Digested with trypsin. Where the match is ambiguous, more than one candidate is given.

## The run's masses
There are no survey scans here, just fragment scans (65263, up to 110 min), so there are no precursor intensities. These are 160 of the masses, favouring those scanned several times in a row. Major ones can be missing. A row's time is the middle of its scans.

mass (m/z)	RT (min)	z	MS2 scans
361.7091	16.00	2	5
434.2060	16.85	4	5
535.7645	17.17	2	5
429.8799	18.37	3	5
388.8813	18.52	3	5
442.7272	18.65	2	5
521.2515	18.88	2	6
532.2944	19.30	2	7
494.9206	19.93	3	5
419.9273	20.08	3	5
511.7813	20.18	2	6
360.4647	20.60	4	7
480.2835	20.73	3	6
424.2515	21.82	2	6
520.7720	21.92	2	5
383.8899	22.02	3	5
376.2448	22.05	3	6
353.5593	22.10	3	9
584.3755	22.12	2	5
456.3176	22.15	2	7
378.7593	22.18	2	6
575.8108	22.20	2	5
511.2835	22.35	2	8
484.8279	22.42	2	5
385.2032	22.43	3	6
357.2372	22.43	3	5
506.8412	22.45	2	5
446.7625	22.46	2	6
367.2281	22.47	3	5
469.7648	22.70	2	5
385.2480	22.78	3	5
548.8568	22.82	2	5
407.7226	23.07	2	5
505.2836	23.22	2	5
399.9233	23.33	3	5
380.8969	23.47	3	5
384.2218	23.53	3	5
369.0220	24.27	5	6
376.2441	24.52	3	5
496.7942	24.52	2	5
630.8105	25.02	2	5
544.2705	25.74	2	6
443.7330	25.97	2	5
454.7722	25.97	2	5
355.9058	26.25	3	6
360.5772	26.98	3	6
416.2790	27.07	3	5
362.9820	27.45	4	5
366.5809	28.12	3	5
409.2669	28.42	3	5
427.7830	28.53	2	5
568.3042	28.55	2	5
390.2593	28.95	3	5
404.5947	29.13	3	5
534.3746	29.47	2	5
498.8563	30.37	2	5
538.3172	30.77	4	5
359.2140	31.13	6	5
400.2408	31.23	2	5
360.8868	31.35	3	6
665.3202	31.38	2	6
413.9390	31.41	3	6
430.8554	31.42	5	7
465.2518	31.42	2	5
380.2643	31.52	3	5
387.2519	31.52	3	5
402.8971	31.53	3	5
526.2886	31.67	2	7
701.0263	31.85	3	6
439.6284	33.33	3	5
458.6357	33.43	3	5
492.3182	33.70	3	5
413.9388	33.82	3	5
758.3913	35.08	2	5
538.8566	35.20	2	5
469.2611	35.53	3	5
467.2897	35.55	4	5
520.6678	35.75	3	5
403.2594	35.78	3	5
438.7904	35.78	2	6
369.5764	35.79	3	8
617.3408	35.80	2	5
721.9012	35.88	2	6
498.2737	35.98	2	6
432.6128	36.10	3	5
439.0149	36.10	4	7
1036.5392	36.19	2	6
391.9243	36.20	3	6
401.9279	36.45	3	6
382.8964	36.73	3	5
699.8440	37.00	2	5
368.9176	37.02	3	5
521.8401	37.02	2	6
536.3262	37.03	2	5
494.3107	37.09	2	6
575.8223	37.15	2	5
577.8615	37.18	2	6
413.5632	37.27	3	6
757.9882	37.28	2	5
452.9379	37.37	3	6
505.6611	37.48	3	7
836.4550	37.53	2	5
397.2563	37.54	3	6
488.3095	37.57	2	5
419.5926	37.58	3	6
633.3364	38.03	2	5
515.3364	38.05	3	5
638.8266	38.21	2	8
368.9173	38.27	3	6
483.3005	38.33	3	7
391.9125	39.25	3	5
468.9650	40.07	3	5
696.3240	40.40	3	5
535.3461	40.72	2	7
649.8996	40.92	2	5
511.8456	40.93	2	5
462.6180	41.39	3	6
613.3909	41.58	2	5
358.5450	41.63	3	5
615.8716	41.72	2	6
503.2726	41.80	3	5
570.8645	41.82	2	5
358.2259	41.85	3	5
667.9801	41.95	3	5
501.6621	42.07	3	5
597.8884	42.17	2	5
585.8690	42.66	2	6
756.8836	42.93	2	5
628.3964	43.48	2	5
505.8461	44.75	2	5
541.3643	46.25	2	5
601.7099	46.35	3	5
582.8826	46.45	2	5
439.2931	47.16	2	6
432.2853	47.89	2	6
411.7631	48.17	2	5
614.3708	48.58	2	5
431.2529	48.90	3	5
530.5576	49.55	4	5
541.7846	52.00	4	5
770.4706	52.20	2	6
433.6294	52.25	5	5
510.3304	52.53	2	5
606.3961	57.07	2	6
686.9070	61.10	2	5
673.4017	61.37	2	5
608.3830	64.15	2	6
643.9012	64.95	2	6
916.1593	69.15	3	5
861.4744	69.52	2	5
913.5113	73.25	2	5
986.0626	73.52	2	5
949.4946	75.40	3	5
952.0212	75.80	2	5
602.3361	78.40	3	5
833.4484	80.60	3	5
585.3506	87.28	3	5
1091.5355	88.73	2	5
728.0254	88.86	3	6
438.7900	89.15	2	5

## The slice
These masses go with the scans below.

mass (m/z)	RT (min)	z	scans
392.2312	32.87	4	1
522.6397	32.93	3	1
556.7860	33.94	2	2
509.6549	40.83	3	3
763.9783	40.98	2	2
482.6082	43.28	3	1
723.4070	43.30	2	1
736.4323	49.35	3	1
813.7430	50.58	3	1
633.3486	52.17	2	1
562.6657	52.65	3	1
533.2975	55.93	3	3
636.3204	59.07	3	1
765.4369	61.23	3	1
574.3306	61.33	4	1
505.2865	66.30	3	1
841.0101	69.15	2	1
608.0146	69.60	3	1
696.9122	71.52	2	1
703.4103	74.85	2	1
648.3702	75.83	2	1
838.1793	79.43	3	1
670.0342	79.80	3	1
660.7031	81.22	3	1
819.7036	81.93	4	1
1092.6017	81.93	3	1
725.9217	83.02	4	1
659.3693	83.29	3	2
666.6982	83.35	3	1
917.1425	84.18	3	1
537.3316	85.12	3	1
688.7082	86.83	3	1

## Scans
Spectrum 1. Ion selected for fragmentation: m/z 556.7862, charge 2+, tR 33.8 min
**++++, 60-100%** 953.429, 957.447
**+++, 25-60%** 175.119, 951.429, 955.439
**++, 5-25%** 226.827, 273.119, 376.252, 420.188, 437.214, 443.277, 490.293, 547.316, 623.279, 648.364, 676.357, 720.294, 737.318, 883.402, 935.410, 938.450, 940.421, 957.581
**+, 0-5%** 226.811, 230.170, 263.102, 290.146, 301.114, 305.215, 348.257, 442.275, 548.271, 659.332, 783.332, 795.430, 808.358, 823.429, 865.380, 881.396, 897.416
Fragment annotation: 175.12 -> y1; 290.15 -> y2; 437.21 -> y3; 623.28 -> y5; 737.32 -> y6; 376.25 -> b1; 490.29 -> b2; 547.32 -> b3; 676.36 -> b4; 823.43 -> b5; 938.45 -> b6; 273.12 -> y2-NH3; 420.19 -> y3-NH3; 720.29 -> y6-NH3; 659.33 -> b4-NH3; 348.26 -> a1; 648.36 -> a4; 795.43 -> a5; 548.27 -> precursor-NH3++; 301.11 -> internal NGE; 305.22 -> whole tag
Candidates:
1. [+304.2071]-ANGEFDR [0.99]

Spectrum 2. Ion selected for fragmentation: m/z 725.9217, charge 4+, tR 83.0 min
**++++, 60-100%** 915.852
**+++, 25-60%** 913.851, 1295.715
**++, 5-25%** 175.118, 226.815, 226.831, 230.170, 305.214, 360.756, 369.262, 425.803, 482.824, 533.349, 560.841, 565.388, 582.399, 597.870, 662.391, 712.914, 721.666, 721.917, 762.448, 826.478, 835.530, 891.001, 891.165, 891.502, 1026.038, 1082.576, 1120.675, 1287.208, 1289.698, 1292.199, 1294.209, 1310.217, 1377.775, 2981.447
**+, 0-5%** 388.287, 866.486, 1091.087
Fragment annotation: 175.12 -> y1; 360.76 -> y3++; 835.53 -> y4; 1120.68 -> y6; 560.84 -> y6++; 1377.78 -> y8; 1026.04 -> y14++; 1082.58 -> y15++; 369.26 -> b1++; 425.80 -> b2++; 482.82 -> b3++; 533.35 -> b4++; 597.87 -> b5++; 662.39 -> b6++; 712.91 -> b7++; 762.45 -> b8++; 826.48 -> b9++; 891.00 -> b10++; 1091.09 -> b13++; 721.67 -> precursor-NH3++++; 305.21 -> whole tag; 721.92 -> precursor-NH3++++ isotope; 891.50 -> b10++ isotope
Candidates:
1. [+304.2071]-K[+304.2071]LNTEETVQEWVDK[+304.2071]IR [0.99]

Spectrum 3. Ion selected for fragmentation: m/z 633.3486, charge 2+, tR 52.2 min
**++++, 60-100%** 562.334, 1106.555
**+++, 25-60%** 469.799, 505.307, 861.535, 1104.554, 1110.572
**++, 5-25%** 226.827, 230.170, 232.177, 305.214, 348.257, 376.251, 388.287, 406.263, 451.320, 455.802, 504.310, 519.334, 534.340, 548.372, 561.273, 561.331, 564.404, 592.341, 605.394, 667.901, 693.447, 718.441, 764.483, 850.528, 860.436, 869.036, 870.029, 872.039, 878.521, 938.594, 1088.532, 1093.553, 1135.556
Fragment annotation: 561.27 -> y6; 860.44 -> y8; 406.26 -> b1; 592.34 -> b2; 305.21 -> whole tag
Candidates:
1. [+304.2071]-TWLGNSAGR [0.90]

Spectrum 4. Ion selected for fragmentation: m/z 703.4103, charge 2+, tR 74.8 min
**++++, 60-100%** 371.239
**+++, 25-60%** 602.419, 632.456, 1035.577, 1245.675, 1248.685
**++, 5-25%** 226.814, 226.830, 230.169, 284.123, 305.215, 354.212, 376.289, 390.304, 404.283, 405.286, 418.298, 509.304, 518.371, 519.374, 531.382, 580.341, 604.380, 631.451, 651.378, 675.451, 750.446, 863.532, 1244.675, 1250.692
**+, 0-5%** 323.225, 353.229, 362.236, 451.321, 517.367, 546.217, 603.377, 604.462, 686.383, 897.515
Fragment annotation: 371.24 -> y3; 897.52 -> y9; 362.24 -> b1; 509.30 -> b2; 580.34 -> b3; 651.38 -> b4; 750.45 -> b5; 863.53 -> b6; 1035.58 -> b8; 353.23 -> y3-H2O; 354.21 -> y3-NH3; 305.22 -> whole tag
Candidates:
1. [+304.2071]-GFAAVLGDPVR [0.99]

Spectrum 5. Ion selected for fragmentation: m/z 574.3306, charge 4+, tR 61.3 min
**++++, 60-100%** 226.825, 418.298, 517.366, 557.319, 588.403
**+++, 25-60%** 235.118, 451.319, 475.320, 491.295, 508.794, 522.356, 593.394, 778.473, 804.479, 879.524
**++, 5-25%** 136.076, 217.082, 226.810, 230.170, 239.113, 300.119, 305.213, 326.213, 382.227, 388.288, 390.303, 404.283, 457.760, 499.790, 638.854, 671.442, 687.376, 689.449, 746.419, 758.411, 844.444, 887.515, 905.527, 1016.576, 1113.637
Fragment annotation: 451.32 -> y1; 522.36 -> y2; 593.39 -> y3; 778.47 -> y5; 879.52 -> y6; 1016.58 -> y7; 508.79 -> y7++; 1113.64 -> y8; 557.32 -> y8++; 638.85 -> y9++; 418.30 -> b1; 517.37 -> b2; 588.40 -> b3; 689.45 -> b4; 804.48 -> b5; 905.53 -> b6; 499.79 -> y7-H2O++; 671.44 -> b4-H2O; 887.52 -> b6-H2O; 390.30 -> a1; 217.08 -> internal TD; 235.12 -> internal PH; 239.11 -> internal HT; 136.08 -> imm Y; 305.21 -> whole tag
Candidates:
1. [+304.2071]-LVATDTIYPHTGQAAK[+304.2071] [0.99]

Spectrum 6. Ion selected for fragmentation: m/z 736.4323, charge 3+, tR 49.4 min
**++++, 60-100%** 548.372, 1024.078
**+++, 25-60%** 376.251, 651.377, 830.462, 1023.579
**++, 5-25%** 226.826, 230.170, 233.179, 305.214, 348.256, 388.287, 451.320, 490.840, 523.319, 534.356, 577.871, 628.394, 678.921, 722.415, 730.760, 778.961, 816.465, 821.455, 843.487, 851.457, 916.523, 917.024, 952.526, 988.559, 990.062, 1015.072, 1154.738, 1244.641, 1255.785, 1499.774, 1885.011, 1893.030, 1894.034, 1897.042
Fragment annotation: 451.32 -> y1; 548.37 -> y2; 490.84 -> y3++; 534.36 -> y4++; 1154.74 -> y5; 577.87 -> y5++; 1255.79 -> y6; 628.39 -> y6++; 678.92 -> y7++; 778.96 -> y9++; 916.52 -> y11++; 376.25 -> b1; 523.32 -> b2; 651.38 -> b3; 722.42 -> b4; 851.46 -> b5; 830.46 -> b10++; 821.46 -> b10-H2O++; 348.26 -> a1; 730.76 -> precursor-NH3+++; 305.21 -> whole tag; 917.02 -> y11++ isotope
Candidates:
1. [+304.2071]-AFQAETTSSK[+304.2071]PK[+304.2071] [0.99]

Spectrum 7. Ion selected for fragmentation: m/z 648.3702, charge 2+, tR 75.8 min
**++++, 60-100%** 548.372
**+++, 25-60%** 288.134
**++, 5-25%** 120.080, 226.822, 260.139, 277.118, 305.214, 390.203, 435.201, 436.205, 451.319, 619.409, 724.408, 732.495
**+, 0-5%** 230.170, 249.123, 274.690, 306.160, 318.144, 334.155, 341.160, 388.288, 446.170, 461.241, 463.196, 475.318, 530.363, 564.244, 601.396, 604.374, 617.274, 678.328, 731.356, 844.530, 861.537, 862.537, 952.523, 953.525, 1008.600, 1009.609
Fragment annotation: 451.32 -> y1; 548.37 -> y2; 619.41 -> y3; 732.50 -> y4; 861.54 -> y5; 1008.60 -> y6; 288.13 -> b2; 435.20 -> b3; 564.24 -> b4; 530.36 -> y2-H2O; 601.40 -> y3-H2O; 260.14 -> a2; 249.12 -> internal FE-CO; 277.12 -> internal FE; 306.16 -> internal WF-CO; 334.16 -> internal WF; 390.20 -> internal FEL; 461.24 -> internal FELA; 463.20 -> internal WFE; 120.08 -> imm F; 305.21 -> whole tag
Candidates:
1. TWFELAPK[+304.2071] [0.99]

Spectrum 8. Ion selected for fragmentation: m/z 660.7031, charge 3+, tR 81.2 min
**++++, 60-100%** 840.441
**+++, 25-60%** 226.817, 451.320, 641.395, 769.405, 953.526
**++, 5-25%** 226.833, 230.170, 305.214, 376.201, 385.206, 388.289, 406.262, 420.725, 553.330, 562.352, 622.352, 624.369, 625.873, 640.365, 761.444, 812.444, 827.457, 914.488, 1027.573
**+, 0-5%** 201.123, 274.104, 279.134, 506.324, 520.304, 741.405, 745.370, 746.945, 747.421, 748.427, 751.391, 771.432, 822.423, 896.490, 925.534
Fragment annotation: 451.32 -> y1; 641.40 -> y2; 827.46 -> y4; 914.49 -> y5; 1027.57 -> y6; 406.26 -> b1; 553.33 -> b2; 640.37 -> b3; 769.41 -> b4; 840.44 -> b5; 953.53 -> b6; 624.37 -> y2-NH3; 622.35 -> b3-H2O; 751.39 -> b4-H2O; 741.41 -> a4; 812.44 -> a5; 925.53 -> a6; 201.12 -> internal IS; 274.10 -> internal SGE; 305.21 -> whole tag
Candidates:
1. [+304.2071]-TFSEAIISGEW[+3.9949]K[+304.2071] [0.90]

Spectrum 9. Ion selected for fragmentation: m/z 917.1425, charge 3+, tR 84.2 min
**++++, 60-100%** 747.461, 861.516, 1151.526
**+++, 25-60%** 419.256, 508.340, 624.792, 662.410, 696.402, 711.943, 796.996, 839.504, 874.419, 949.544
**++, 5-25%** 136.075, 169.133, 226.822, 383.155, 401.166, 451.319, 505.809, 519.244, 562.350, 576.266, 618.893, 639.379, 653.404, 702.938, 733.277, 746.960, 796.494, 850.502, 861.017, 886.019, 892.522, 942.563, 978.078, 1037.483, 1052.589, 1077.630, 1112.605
Fragment annotation: 451.32 -> y1; 508.34 -> y2; 639.38 -> y3; 696.40 -> y4; 892.52 -> y6; 949.54 -> y7; 1112.61 -> y8; 419.26 -> b1; 874.42 -> b6; 1037.48 -> b7; 1151.53 -> b8; 136.08 -> imm Y
Candidates:
1. [+304.2071]-NPGADDYNPLYIYGPVGMGK[+304.2071] [0.99]

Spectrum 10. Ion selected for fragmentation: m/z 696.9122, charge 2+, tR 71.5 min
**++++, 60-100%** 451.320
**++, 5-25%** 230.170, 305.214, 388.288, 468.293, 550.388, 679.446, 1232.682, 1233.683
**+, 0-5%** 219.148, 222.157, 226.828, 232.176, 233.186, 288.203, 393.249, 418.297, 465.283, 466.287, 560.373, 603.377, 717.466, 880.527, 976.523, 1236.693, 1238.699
Fragment annotation: 288.20 -> y2; 418.30 -> b1; 603.38 -> b3; 305.21 -> whole tag
Candidates:
1. [+304.2071]-LGQLYPEIR [0.90]

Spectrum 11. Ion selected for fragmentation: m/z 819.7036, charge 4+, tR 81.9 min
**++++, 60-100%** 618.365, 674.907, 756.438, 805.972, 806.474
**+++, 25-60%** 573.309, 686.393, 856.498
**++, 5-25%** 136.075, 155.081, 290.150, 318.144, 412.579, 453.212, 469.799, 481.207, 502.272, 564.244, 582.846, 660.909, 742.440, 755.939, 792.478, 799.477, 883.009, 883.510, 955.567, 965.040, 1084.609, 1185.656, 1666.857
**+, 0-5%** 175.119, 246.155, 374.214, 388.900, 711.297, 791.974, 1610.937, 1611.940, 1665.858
Fragment annotation: 175.12 -> y1; 246.16 -> y2; 374.21 -> y3; 502.27 -> y4; 573.31 -> y5; 686.39 -> y6; 799.48 -> y7; 856.50 -> y8; 955.57 -> y9; 1084.61 -> y10; 1185.66 -> y11; 1665.86 -> y15; 469.80 -> b3++; 582.85 -> b5++; 618.37 -> b6++; 674.91 -> b7++; 756.44 -> b8++; 1610.94 -> b9; 805.97 -> b9++; 883.01 -> b11++; 155.08 -> internal PG; 318.14 -> internal PGY; 481.21 -> internal PGYY; 711.30 -> internal PGYYTE; 136.08 -> imm Y; 806.47 -> b9++ isotope; 883.51 -> b11++ isotope; 1611.94 -> b9 isotope; 1666.86 -> y15 isotope
Candidates:
1. [+304.2071]-SK[+304.2071]NPEAIYVPGYYTEVGLIAQQAR [0.99]

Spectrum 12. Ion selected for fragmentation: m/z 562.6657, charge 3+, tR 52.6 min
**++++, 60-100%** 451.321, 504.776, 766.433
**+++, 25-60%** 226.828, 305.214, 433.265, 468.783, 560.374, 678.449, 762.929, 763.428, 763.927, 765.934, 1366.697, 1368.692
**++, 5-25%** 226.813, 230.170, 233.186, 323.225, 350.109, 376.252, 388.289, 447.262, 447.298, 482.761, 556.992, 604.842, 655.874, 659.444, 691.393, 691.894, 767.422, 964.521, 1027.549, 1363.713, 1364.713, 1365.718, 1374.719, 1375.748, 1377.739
Fragment annotation: 451.32 -> y1; 678.45 -> y3; 1027.55 -> y6; 655.87 -> y9++; 376.25 -> b1; 560.37 -> b3; 659.44 -> b4; 447.26 -> b6++; 504.78 -> b7++; 556.99 -> precursor-NH3+++; 350.11 -> internal D[-18.0106]HD; 305.21 -> whole tag
Candidates:
1. [+304.2071]-AALVD[-18.0106]HDNIK[+304.2071] [0.80]
2. [+304.2071]-AALVDHD[-18.0106]NIK[+304.2071] [0.10]
The site of the modification is ambiguous.

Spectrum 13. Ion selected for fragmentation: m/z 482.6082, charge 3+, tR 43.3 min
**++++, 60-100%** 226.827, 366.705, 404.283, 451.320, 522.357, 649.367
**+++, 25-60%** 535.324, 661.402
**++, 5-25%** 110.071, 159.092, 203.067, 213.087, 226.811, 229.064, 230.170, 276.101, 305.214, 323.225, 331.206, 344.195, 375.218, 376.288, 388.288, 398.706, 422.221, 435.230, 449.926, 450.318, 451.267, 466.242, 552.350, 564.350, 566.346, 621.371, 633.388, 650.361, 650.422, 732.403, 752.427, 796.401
Fragment annotation: 451.32 -> y1; 522.36 -> y2; 650.42 -> y3; 404.28 -> b1; 535.32 -> b2; 649.37 -> b3; 796.40 -> b4; 633.39 -> y3-NH3; 732.40 -> b4-CH4SO; 376.29 -> a1; 621.37 -> a3; 276.10 -> internal M[+15.9949]Q; 305.21 -> whole tag
Candidates:
1. [+304.2071]-VMNM[+15.9949]QAK[+304.2071] [0.99]

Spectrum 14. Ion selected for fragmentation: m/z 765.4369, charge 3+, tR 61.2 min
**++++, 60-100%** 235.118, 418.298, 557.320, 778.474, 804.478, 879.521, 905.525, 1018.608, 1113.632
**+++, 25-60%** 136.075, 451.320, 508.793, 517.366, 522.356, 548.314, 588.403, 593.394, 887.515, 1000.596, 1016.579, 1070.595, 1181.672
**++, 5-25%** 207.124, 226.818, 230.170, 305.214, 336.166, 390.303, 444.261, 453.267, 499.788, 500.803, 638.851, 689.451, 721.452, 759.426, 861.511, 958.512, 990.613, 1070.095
The same neutral mass as scan 5, at another charge and at about the same time. Shared peaks include that scan's y3, y5, y6, y7, y7++, y8, y8++ and y9++.
Fragment annotation: 451.32 -> y1; 522.36 -> y2; 593.39 -> y3; 721.45 -> y4; 778.47 -> y5; 879.52 -> y6; 1016.58 -> y7; 508.79 -> y7++; 1113.63 -> y8; 557.32 -> y8++; 638.85 -> y9++; 418.30 -> b1; 517.37 -> b2; 588.40 -> b3; 689.45 -> b4; 804.48 -> b5; 905.53 -> b6; 1018.61 -> b7; 1181.67 -> b8; 861.51 -> y6-H2O; 499.79 -> y7-H2O++; 548.31 -> y8-H2O++; 887.52 -> b6-H2O; 1000.60 -> b7-H2O; 390.30 -> a1; 990.61 -> a7; 207.12 -> internal PH-CO; 235.12 -> internal PH; 336.17 -> internal PHT; 136.08 -> imm Y; 305.21 -> whole tag
Candidates:
1. [+304.2071]-LVATDTIYPHTGQAAK[+304.2071] [0.99]

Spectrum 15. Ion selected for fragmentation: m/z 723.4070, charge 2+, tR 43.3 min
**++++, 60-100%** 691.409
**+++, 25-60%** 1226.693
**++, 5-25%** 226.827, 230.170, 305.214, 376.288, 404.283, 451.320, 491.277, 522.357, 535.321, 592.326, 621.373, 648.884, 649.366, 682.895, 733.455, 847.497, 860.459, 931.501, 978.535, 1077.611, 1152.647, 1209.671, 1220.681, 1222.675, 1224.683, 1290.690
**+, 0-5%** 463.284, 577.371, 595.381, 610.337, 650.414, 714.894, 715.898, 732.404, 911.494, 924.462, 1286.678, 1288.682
Same neutral mass as scan 13, in a different charge state and at about the same time. Recurring here: scan 13's b1, b2, b3, y1, y2 and y3.
Fragment annotation: 451.32 -> y1; 522.36 -> y2; 650.41 -> y3; 911.49 -> y5; 404.28 -> b1; 535.32 -> b2; 649.37 -> b3; 924.46 -> b5; 733.46 -> y4-CH4SO; 847.50 -> y5-CH4SO; 978.54 -> y6-CH4SO; 732.40 -> b4-CH4SO; 860.46 -> b5-CH4SO; 931.50 -> b6-CH4SO; 376.29 -> a1; 621.37 -> a3; 691.41 -> precursor-CH4SO++; 714.89 -> precursor-NH3++; 305.21 -> whole tag
Candidates:
1. [+304.2071]-VMNM[+15.9949]QAK[+304.2071] [0.99]

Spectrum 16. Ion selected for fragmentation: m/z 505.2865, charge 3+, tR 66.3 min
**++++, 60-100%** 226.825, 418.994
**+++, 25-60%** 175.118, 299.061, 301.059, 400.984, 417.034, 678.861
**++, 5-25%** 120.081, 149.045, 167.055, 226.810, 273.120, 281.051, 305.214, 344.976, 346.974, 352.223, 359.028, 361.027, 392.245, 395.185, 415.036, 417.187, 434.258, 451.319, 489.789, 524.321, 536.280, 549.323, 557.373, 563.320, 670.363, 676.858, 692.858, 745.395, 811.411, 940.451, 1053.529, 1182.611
Fragment annotation: 175.12 -> y1; 536.28 -> y4; 811.41 -> y6; 940.45 -> y7; 1053.53 -> y8; 352.22 -> b3++; 489.79 -> b5++; 563.32 -> b6++; 670.36 -> b8++; 273.12 -> y2-NH3; 557.37 -> b2-NH3; 120.08 -> imm F; 305.21 -> whole tag
Candidates:
1. [+304.2071]-RLEQFFVDR [0.99]

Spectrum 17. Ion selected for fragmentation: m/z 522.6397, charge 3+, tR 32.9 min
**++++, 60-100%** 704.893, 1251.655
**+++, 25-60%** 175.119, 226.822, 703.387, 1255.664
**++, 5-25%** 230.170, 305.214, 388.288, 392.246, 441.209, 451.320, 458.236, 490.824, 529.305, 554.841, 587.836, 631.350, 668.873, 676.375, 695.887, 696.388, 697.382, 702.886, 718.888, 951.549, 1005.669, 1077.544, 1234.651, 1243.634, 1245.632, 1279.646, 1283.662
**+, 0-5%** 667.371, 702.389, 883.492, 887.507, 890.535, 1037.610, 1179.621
Fragment annotation: 175.12 -> y1; 458.24 -> y4; 890.54 -> y5; 1037.61 -> y6; 587.84 -> y7++; 392.25 -> b1; 529.31 -> b2; 676.38 -> b3; 554.84 -> b4++; 441.21 -> y4-NH3; 305.21 -> whole tag
Candidates:
1. [+304.2071]-SHFK[+304.2071]PADR [0.99]

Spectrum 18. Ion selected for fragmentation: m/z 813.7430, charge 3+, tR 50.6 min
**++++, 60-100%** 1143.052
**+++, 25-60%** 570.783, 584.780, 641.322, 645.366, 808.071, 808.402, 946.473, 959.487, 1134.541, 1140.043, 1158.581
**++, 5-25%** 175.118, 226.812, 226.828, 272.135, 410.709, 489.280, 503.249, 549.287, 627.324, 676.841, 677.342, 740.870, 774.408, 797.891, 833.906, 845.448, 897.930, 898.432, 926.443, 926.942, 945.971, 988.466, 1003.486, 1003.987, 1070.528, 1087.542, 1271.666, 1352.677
Fragment annotation: 175.12 -> y1; 489.28 -> y4; 645.37 -> y6; 774.41 -> y7; 845.45 -> y8; 959.49 -> y9; 1087.54 -> y10; 1158.58 -> y11; 1271.67 -> y12; 945.97 -> y17++; 1003.49 -> y18++; 549.29 -> b2; 410.71 -> b4++; 503.25 -> b6++; 584.78 -> b7++; 641.32 -> b8++; 1352.68 -> b9; 676.84 -> b9++; 740.87 -> b10++; 797.89 -> b11++; 897.93 -> b13++; 926.44 -> b14++; 272.14 -> y2-NH3; 1070.53 -> y10-NH3; 988.47 -> b6-NH3; 808.07 -> precursor-NH3+++; 677.34 -> b9++ isotope; 808.40 -> precursor-NH3+++ isotope; 898.43 -> b13++ isotope; 926.94 -> b14++ isotope; 946.47 -> y17++ isotope
Candidates:
1. [+304.2071]-EDRDANYIAQNAEGVTVNR [0.99]

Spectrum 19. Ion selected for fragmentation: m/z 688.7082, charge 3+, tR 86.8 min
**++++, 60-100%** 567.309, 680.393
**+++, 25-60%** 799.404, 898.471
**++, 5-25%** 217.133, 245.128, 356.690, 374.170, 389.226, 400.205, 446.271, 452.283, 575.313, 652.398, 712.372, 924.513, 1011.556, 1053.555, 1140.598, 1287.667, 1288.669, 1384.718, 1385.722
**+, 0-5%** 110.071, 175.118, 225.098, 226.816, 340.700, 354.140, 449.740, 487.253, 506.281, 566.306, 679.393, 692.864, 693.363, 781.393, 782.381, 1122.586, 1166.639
Fragment annotation: 175.12 -> y1; 446.27 -> y4; 575.31 -> y5; 712.37 -> y6; 356.69 -> y6++; 799.40 -> y7; 400.21 -> y7++; 898.47 -> y8; 449.74 -> y8++; 1011.56 -> y9; 506.28 -> y9++; 1140.60 -> y10; 1287.67 -> y11; 1384.72 -> y12; 692.86 -> y12++; 452.28 -> b1; 567.31 -> b2; 680.39 -> b3; 924.51 -> b5; 1053.56 -> b6; 1166.64 -> b7; 781.39 -> y7-H2O; 782.38 -> y7-NH3; 1122.59 -> y10-H2O; 652.40 -> a3; 217.13 -> internal PF-CO; 225.10 -> internal SH; 245.13 -> internal PF; 354.14 -> internal SHE; 374.17 -> internal PFE; 487.25 -> internal IPFE; 110.07 -> imm H; 693.36 -> y12++ isotope; 1288.67 -> y11 isotope; 1385.72 -> y12 isotope
Candidates:
1. [+304.2071]-FDIPFELVSHEGLTR [0.99]

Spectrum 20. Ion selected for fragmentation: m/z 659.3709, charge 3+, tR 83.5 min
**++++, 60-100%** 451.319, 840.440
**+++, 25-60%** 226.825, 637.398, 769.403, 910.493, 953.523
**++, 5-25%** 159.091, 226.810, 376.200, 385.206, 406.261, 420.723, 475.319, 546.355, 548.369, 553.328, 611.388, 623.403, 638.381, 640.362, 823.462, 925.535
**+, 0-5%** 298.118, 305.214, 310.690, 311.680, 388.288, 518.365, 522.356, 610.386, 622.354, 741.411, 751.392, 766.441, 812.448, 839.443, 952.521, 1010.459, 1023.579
Relative to scan 8, the neutral mass is about 4.00 Da lighter. Shared peaks include that scan's b1, b2, b3, b4, b5, b6 and y1. Moved by the same mass: scan 8's y2 to 637.40, y4 to 823.46, y5 to 910.49, y6 to 1023.58.
Fragment annotation: 451.32 -> y1; 637.40 -> y2; 766.44 -> y3; 823.46 -> y4; 910.49 -> y5; 1023.58 -> y6; 406.26 -> b1; 553.33 -> b2; 640.36 -> b3; 769.40 -> b4; 840.44 -> b5; 953.52 -> b6; 310.69 -> y2-NH3++; 622.35 -> b3-H2O; 751.39 -> b4-H2O; 741.41 -> a4; 812.45 -> a5; 925.54 -> a6; 159.09 -> imm W; 305.21 -> whole tag
Candidates:
1. [+304.2071]-TFSEAIISGEWK[+304.2071] [0.99]

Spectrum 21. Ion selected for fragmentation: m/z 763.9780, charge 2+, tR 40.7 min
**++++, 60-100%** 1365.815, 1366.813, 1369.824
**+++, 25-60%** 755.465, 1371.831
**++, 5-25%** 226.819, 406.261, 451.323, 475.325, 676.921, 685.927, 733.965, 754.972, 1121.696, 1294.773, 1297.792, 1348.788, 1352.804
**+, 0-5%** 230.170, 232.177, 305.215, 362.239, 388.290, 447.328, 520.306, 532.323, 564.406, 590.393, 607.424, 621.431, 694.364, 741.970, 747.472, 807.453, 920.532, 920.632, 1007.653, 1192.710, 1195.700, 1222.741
Fragment annotation: 607.42 -> y2; 920.63 -> y5; 1007.65 -> y6; 1121.70 -> y7; 406.26 -> b1; 520.31 -> b2; 694.36 -> b4; 807.45 -> b5; 920.53 -> b6; 676.92 -> b7++; 590.39 -> y2-NH3; 754.97 -> precursor-H2O++; 755.47 -> precursor-NH3++; 305.22 -> whole tag
Candidates:
1. [+304.2071]-TNSSIIK[+304.2071]R [0.99]

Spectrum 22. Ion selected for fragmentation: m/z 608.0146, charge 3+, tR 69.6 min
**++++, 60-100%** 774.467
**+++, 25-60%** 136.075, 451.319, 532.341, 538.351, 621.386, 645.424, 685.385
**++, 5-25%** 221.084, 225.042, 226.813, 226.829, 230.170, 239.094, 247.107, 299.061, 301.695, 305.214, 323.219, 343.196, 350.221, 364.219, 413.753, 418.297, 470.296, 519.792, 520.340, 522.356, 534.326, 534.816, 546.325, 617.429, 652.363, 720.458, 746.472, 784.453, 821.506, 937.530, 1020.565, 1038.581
Fragment annotation: 451.32 -> y1; 538.35 -> y2; 685.39 -> y3; 343.20 -> y3++; 784.45 -> y4; 418.30 -> b1; 532.34 -> b2; 645.42 -> b3; 774.47 -> b4; 937.53 -> b5; 1038.58 -> b6; 520.34 -> y2-H2O; 621.39 -> y3-CH4SO; 720.46 -> y4-CH4SO; 821.51 -> y5-CH4SO; 1020.57 -> b6-H2O; 617.43 -> a3; 746.47 -> a4; 136.08 -> imm Y; 305.21 -> whole tag
Candidates:
1. [+304.2071]-LNLEYTVM[+15.9949]SK[+304.2071] [0.99]

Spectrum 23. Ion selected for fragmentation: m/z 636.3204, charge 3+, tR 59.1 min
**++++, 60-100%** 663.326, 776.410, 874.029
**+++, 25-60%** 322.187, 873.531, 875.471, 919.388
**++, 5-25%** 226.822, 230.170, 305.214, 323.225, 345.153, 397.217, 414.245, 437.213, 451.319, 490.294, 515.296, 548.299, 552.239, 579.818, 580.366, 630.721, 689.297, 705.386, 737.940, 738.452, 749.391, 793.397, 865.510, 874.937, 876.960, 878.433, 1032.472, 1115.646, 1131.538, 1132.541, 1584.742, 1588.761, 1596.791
Fragment annotation: 322.19 -> y2; 437.21 -> y3; 552.24 -> y4; 689.30 -> y5; 345.15 -> y5++; 919.39 -> y7; 1032.47 -> y8; 1131.54 -> y9; 548.30 -> b3; 663.33 -> b4; 776.41 -> b5; 875.47 -> b6; 305.21 -> whole tag; 1132.54 -> y9 isotope
Candidates:
1. [+304.2071]-GGEDLVLTEHDDFR [0.99]

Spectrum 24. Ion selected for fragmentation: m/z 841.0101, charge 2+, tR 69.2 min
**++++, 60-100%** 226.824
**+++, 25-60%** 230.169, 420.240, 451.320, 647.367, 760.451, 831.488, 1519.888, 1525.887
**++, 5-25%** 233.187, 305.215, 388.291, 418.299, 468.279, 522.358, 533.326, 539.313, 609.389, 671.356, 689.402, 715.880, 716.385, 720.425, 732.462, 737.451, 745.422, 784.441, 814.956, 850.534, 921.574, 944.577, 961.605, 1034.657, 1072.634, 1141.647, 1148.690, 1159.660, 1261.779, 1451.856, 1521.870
Fragment annotation: 451.32 -> y1; 522.36 -> y2; 609.39 -> y3; 737.45 -> y4; 850.53 -> y5; 921.57 -> y6; 1034.66 -> y7; 1148.69 -> y8; 1261.78 -> y9; 420.24 -> b1; 533.33 -> b2; 647.37 -> b3; 760.45 -> b4; 831.49 -> b5; 944.58 -> b6; 1072.63 -> b7; 1159.66 -> b8; 720.43 -> y4-NH3; 1141.65 -> b8-H2O; 732.46 -> a4; 305.22 -> whole tag
Candidates:
1. [+304.2071]-DLNLALQSAK[+304.2071] [0.99]

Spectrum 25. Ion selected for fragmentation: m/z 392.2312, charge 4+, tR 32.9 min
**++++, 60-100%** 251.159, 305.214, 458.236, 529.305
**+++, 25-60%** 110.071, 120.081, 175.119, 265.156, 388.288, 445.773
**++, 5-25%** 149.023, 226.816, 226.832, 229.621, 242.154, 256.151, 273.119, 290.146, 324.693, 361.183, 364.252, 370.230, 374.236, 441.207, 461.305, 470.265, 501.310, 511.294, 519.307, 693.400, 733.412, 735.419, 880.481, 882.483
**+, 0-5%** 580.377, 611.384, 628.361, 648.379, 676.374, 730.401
Same neutral mass as scan 17, in a different charge state and at about the same time. Shared peaks include that scan's b2, b3, y1 and y4.
Fragment annotation: 175.12 -> y1; 290.15 -> y2; 361.18 -> y3; 458.24 -> y4; 229.62 -> y4++; 445.77 -> y5++; 519.31 -> y6++; 529.31 -> b2; 265.16 -> b2++; 676.37 -> b3; 370.23 -> b4+++; 273.12 -> y2-NH3; 441.21 -> y4-NH3; 511.29 -> b2-H2O; 256.15 -> b2-H2O++; 364.25 -> a1; 501.31 -> a2; 648.38 -> a3; 580.38 -> internal FK[+304.2071]; 110.07 -> imm H; 120.08 -> imm F; 305.21 -> whole tag
Candidates:
1. [+304.2071]-SHFK[+304.2071]PADR [0.99]

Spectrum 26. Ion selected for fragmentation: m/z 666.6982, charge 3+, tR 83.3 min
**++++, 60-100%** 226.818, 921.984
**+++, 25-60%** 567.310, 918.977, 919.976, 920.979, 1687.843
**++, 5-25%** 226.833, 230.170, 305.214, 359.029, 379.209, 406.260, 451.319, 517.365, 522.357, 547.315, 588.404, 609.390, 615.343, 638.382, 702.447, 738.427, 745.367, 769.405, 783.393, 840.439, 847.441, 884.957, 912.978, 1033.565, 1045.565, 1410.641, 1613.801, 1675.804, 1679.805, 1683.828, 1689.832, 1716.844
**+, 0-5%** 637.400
Fragment annotation: 451.32 -> y1; 637.40 -> y2; 1045.57 -> y6; 615.34 -> y8++; 406.26 -> b1; 769.41 -> b4; 840.44 -> b5; 305.21 -> whole tag
Candidates:
1. [+304.2071]-TFSEAIISGEWK[+304.2071] with a sodium ion in place of a proton (+21.982 Da); the site is not settled [0.40]

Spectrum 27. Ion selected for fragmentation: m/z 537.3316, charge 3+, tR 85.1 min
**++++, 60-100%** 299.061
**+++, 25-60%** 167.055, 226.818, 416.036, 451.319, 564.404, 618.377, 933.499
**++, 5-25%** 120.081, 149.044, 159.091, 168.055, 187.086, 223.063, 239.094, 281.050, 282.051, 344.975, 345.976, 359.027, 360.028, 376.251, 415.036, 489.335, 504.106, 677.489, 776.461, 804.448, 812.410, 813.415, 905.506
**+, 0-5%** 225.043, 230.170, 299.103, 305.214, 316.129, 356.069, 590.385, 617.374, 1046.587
Fragment annotation: 451.32 -> y1; 564.40 -> y2; 677.49 -> y3; 376.25 -> b1; 489.34 -> b2; 618.38 -> b3; 933.50 -> b5; 1046.59 -> b6; 590.39 -> a3; 905.51 -> a5; 159.09 -> imm W; 305.21 -> whole tag
Candidates:
1. [+304.2071]-ALEWEILK[+304.2071] [0.99]

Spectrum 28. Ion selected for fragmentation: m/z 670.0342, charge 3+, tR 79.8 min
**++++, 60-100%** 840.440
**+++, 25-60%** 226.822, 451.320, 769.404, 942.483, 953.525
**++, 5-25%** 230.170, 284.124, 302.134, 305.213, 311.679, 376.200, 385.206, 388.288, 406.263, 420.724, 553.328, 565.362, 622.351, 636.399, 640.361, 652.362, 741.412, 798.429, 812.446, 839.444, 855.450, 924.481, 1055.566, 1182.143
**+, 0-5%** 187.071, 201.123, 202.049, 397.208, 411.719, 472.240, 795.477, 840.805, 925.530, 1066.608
Against scan 20, this peptide measures about 31.99 Da heavier. Recurring here: scan 20's b1, b2, b3, b4, b5, b6 and y1. Moved by the same mass: scan 20's y3 to 798.43, y4 to 855.45, y5 to 942.48, y6 to 1055.57.
Fragment annotation: 451.32 -> y1; 798.43 -> y3; 855.45 -> y4; 942.48 -> y5; 1055.57 -> y6; 406.26 -> b1; 553.33 -> b2; 640.36 -> b3; 769.40 -> b4; 840.44 -> b5; 953.53 -> b6; 1066.61 -> b7; 652.36 -> y2-NH3; 924.48 -> y5-H2O; 622.35 -> b3-H2O; 741.41 -> a4; 812.45 -> a5; 925.53 -> a6; 187.07 -> internal GE; 201.12 -> internal IS; 305.21 -> whole tag
Candidates:
1. [+304.2071]-TFSEAIISGEW[+31.9898]K[+304.2071] [0.90]

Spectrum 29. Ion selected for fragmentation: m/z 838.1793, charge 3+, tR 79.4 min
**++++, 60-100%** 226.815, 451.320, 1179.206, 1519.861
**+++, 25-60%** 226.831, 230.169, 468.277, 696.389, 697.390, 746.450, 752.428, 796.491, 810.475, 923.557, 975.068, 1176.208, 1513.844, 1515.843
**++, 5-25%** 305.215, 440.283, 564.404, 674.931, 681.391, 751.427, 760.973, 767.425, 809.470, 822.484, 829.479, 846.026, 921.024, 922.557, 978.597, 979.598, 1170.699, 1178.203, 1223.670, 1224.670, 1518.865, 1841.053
Fragment annotation: 451.32 -> y1; 564.40 -> y2; 822.48 -> y4; 746.45 -> b4; 674.93 -> b7++; 760.97 -> b9++; 796.49 -> b10++; 846.03 -> b11++; 975.07 -> b13++; 305.22 -> whole tag
Candidates:
1. [+304.2071]-RGIDK[+304.2071]AVTAAVEELK[+304.2071] [0.99]
Probably mixed in: [+304.2071]-YLDLIANDK[+304.2071]/2 at m/z 836.99, with 696.39 -> b3; 751.43 -> y4; 809.47 -> b4; 922.56 -> b5

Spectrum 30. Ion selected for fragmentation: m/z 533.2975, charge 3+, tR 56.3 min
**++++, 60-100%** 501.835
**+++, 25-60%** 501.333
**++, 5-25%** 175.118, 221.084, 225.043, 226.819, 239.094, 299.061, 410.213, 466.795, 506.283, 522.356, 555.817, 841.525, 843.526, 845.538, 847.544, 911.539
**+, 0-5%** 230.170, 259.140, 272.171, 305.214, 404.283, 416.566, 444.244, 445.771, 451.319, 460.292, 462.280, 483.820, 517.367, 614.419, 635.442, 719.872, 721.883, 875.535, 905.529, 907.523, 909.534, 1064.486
Fragment annotation: 175.12 -> y1; 272.17 -> y2; 410.21 -> y6++; 404.28 -> b1; 517.37 -> b2; 1064.49 -> y8-NH3; 305.21 -> whole tag
Candidates:
1. [+304.2071]-VIFDNNYRPR [0.90]

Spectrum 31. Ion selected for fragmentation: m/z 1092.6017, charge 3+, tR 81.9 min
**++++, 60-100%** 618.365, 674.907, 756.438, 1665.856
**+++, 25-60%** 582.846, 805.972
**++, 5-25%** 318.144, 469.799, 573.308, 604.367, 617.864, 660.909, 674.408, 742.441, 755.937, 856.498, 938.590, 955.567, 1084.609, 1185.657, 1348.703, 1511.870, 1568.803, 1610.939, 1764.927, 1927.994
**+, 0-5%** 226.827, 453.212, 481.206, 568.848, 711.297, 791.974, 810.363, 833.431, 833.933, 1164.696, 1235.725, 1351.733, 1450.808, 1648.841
The same neutral mass as scan 11, at another charge and at about the same time. The peaks in common include that scan's b9, b9++, y5, y8, y9, y10, y11 and y15.
Fragment annotation: 573.31 -> y5; 856.50 -> y8; 955.57 -> y9; 1084.61 -> y10; 1185.66 -> y11; 1568.80 -> y14; 1665.86 -> y15; 833.43 -> y15++; 1764.93 -> y16; 1927.99 -> y17; 938.59 -> b3; 469.80 -> b3++; 582.85 -> b5++; 1235.73 -> b6; 618.37 -> b6++; 674.91 -> b7++; 1511.87 -> b8; 756.44 -> b8++; 1610.94 -> b9; 805.97 -> b9++; 1648.84 -> y15-NH3; 318.14 -> internal PGY; 481.21 -> internal PGYY; 711.30 -> internal PGYYTE; 833.93 -> y15++ isotope
Candidates:
1. [+304.2071]-SK[+304.2071]NPEAIYVPGYYTEVGLIAQQAR [0.99]

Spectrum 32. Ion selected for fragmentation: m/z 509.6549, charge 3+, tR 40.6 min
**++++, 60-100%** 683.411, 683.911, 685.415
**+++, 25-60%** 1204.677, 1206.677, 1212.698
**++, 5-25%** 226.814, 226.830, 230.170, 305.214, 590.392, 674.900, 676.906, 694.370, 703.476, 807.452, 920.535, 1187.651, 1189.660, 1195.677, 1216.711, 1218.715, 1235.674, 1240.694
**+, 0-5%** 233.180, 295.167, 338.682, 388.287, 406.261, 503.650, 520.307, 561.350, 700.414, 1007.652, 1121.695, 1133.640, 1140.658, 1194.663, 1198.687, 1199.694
The same neutral mass as scan 21, at another charge and at about the same time. The peaks in common include that scan's b1, b2, b4, b5, b6, y6 and y7.
Fragment annotation: 1007.65 -> y6; 1121.70 -> y7; 561.35 -> y7++; 406.26 -> b1; 520.31 -> b2; 694.37 -> b4; 807.45 -> b5; 920.54 -> b6; 590.39 -> y2-NH3; 703.48 -> y3-NH3; 503.65 -> precursor-H2O+++; 305.21 -> whole tag
Candidates:
1. [+304.2071]-TNSSIIK[+304.2071]R [0.90]

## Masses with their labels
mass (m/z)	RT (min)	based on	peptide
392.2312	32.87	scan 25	[+304.2071]-SHFK[+304.2071]PADR
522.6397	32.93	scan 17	[+304.2071]-SHFK[+304.2071]PADR
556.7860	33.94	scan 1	[+304.2071]-ANGEFDR
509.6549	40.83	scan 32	[+304.2071]-TNSSIIK[+304.2071]R
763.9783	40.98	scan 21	[+304.2071]-TNSSIIK[+304.2071]R
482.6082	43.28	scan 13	[+304.2071]-VMNM[+15.9949]QAK[+304.2071]
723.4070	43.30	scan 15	[+304.2071]-VMNM[+15.9949]QAK[+304.2071]
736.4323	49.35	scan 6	[+304.2071]-AFQAETTSSK[+304.2071]PK[+304.2071]
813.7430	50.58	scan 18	[+304.2071]-EDRDANYIAQNAEGVTVNR
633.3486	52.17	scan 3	[+304.2071]-TWLGNSAGR
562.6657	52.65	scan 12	[+304.2071]-AALVD[-18.0106]HDNIK[+304.2071] (site uncertain)
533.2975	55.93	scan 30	[+304.2071]-VIFDNNYRPR
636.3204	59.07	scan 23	[+304.2071]-GGEDLVLTEHDDFR
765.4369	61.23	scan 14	[+304.2071]-LVATDTIYPHTGQAAK[+304.2071]
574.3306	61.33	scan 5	[+304.2071]-LVATDTIYPHTGQAAK[+304.2071]
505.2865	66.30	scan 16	[+304.2071]-RLEQFFVDR
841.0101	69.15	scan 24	[+304.2071]-DLNLALQSAK[+304.2071]
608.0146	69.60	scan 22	[+304.2071]-LNLEYTVM[+15.9949]SK[+304.2071]
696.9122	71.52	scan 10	[+304.2071]-LGQLYPEIR
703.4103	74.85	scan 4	[+304.2071]-GFAAVLGDPVR
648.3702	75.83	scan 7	TWFELAPK[+304.2071]
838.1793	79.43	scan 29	[+304.2071]-RGIDK[+304.2071]AVTAAVEELK[+304.2071]
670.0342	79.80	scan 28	[+304.2071]-TFSEAIISGEW[+31.9898]K[+304.2071]
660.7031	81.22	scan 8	[+304.2071]-TFSEAIISGEW[+3.9949]K[+304.2071]
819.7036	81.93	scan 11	[+304.2071]-SK[+304.2071]NPEAIYVPGYYTEVGLIAQQAR
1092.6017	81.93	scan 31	[+304.2071]-SK[+304.2071]NPEAIYVPGYYTEVGLIAQQAR
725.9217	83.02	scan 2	[+304.2071]-K[+304.2071]LNTEETVQEWVDK[+304.2071]IR
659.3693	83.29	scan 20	[+304.2071]-TFSEAIISGEWK[+304.2071]
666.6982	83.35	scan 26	[+304.2071]-TFSEAIISGEWK[+304.2071] plus a sodium ion in place of a proton (+21.982 Da), site not determined (only a guess)
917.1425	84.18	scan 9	[+304.2071]-NPGADDYNPLYIYGPVGMGK[+304.2071]
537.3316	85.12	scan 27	[+304.2071]-ALEWEILK[+304.2071]
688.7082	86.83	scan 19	[+304.2071]-FDIPFELVSHEGLTR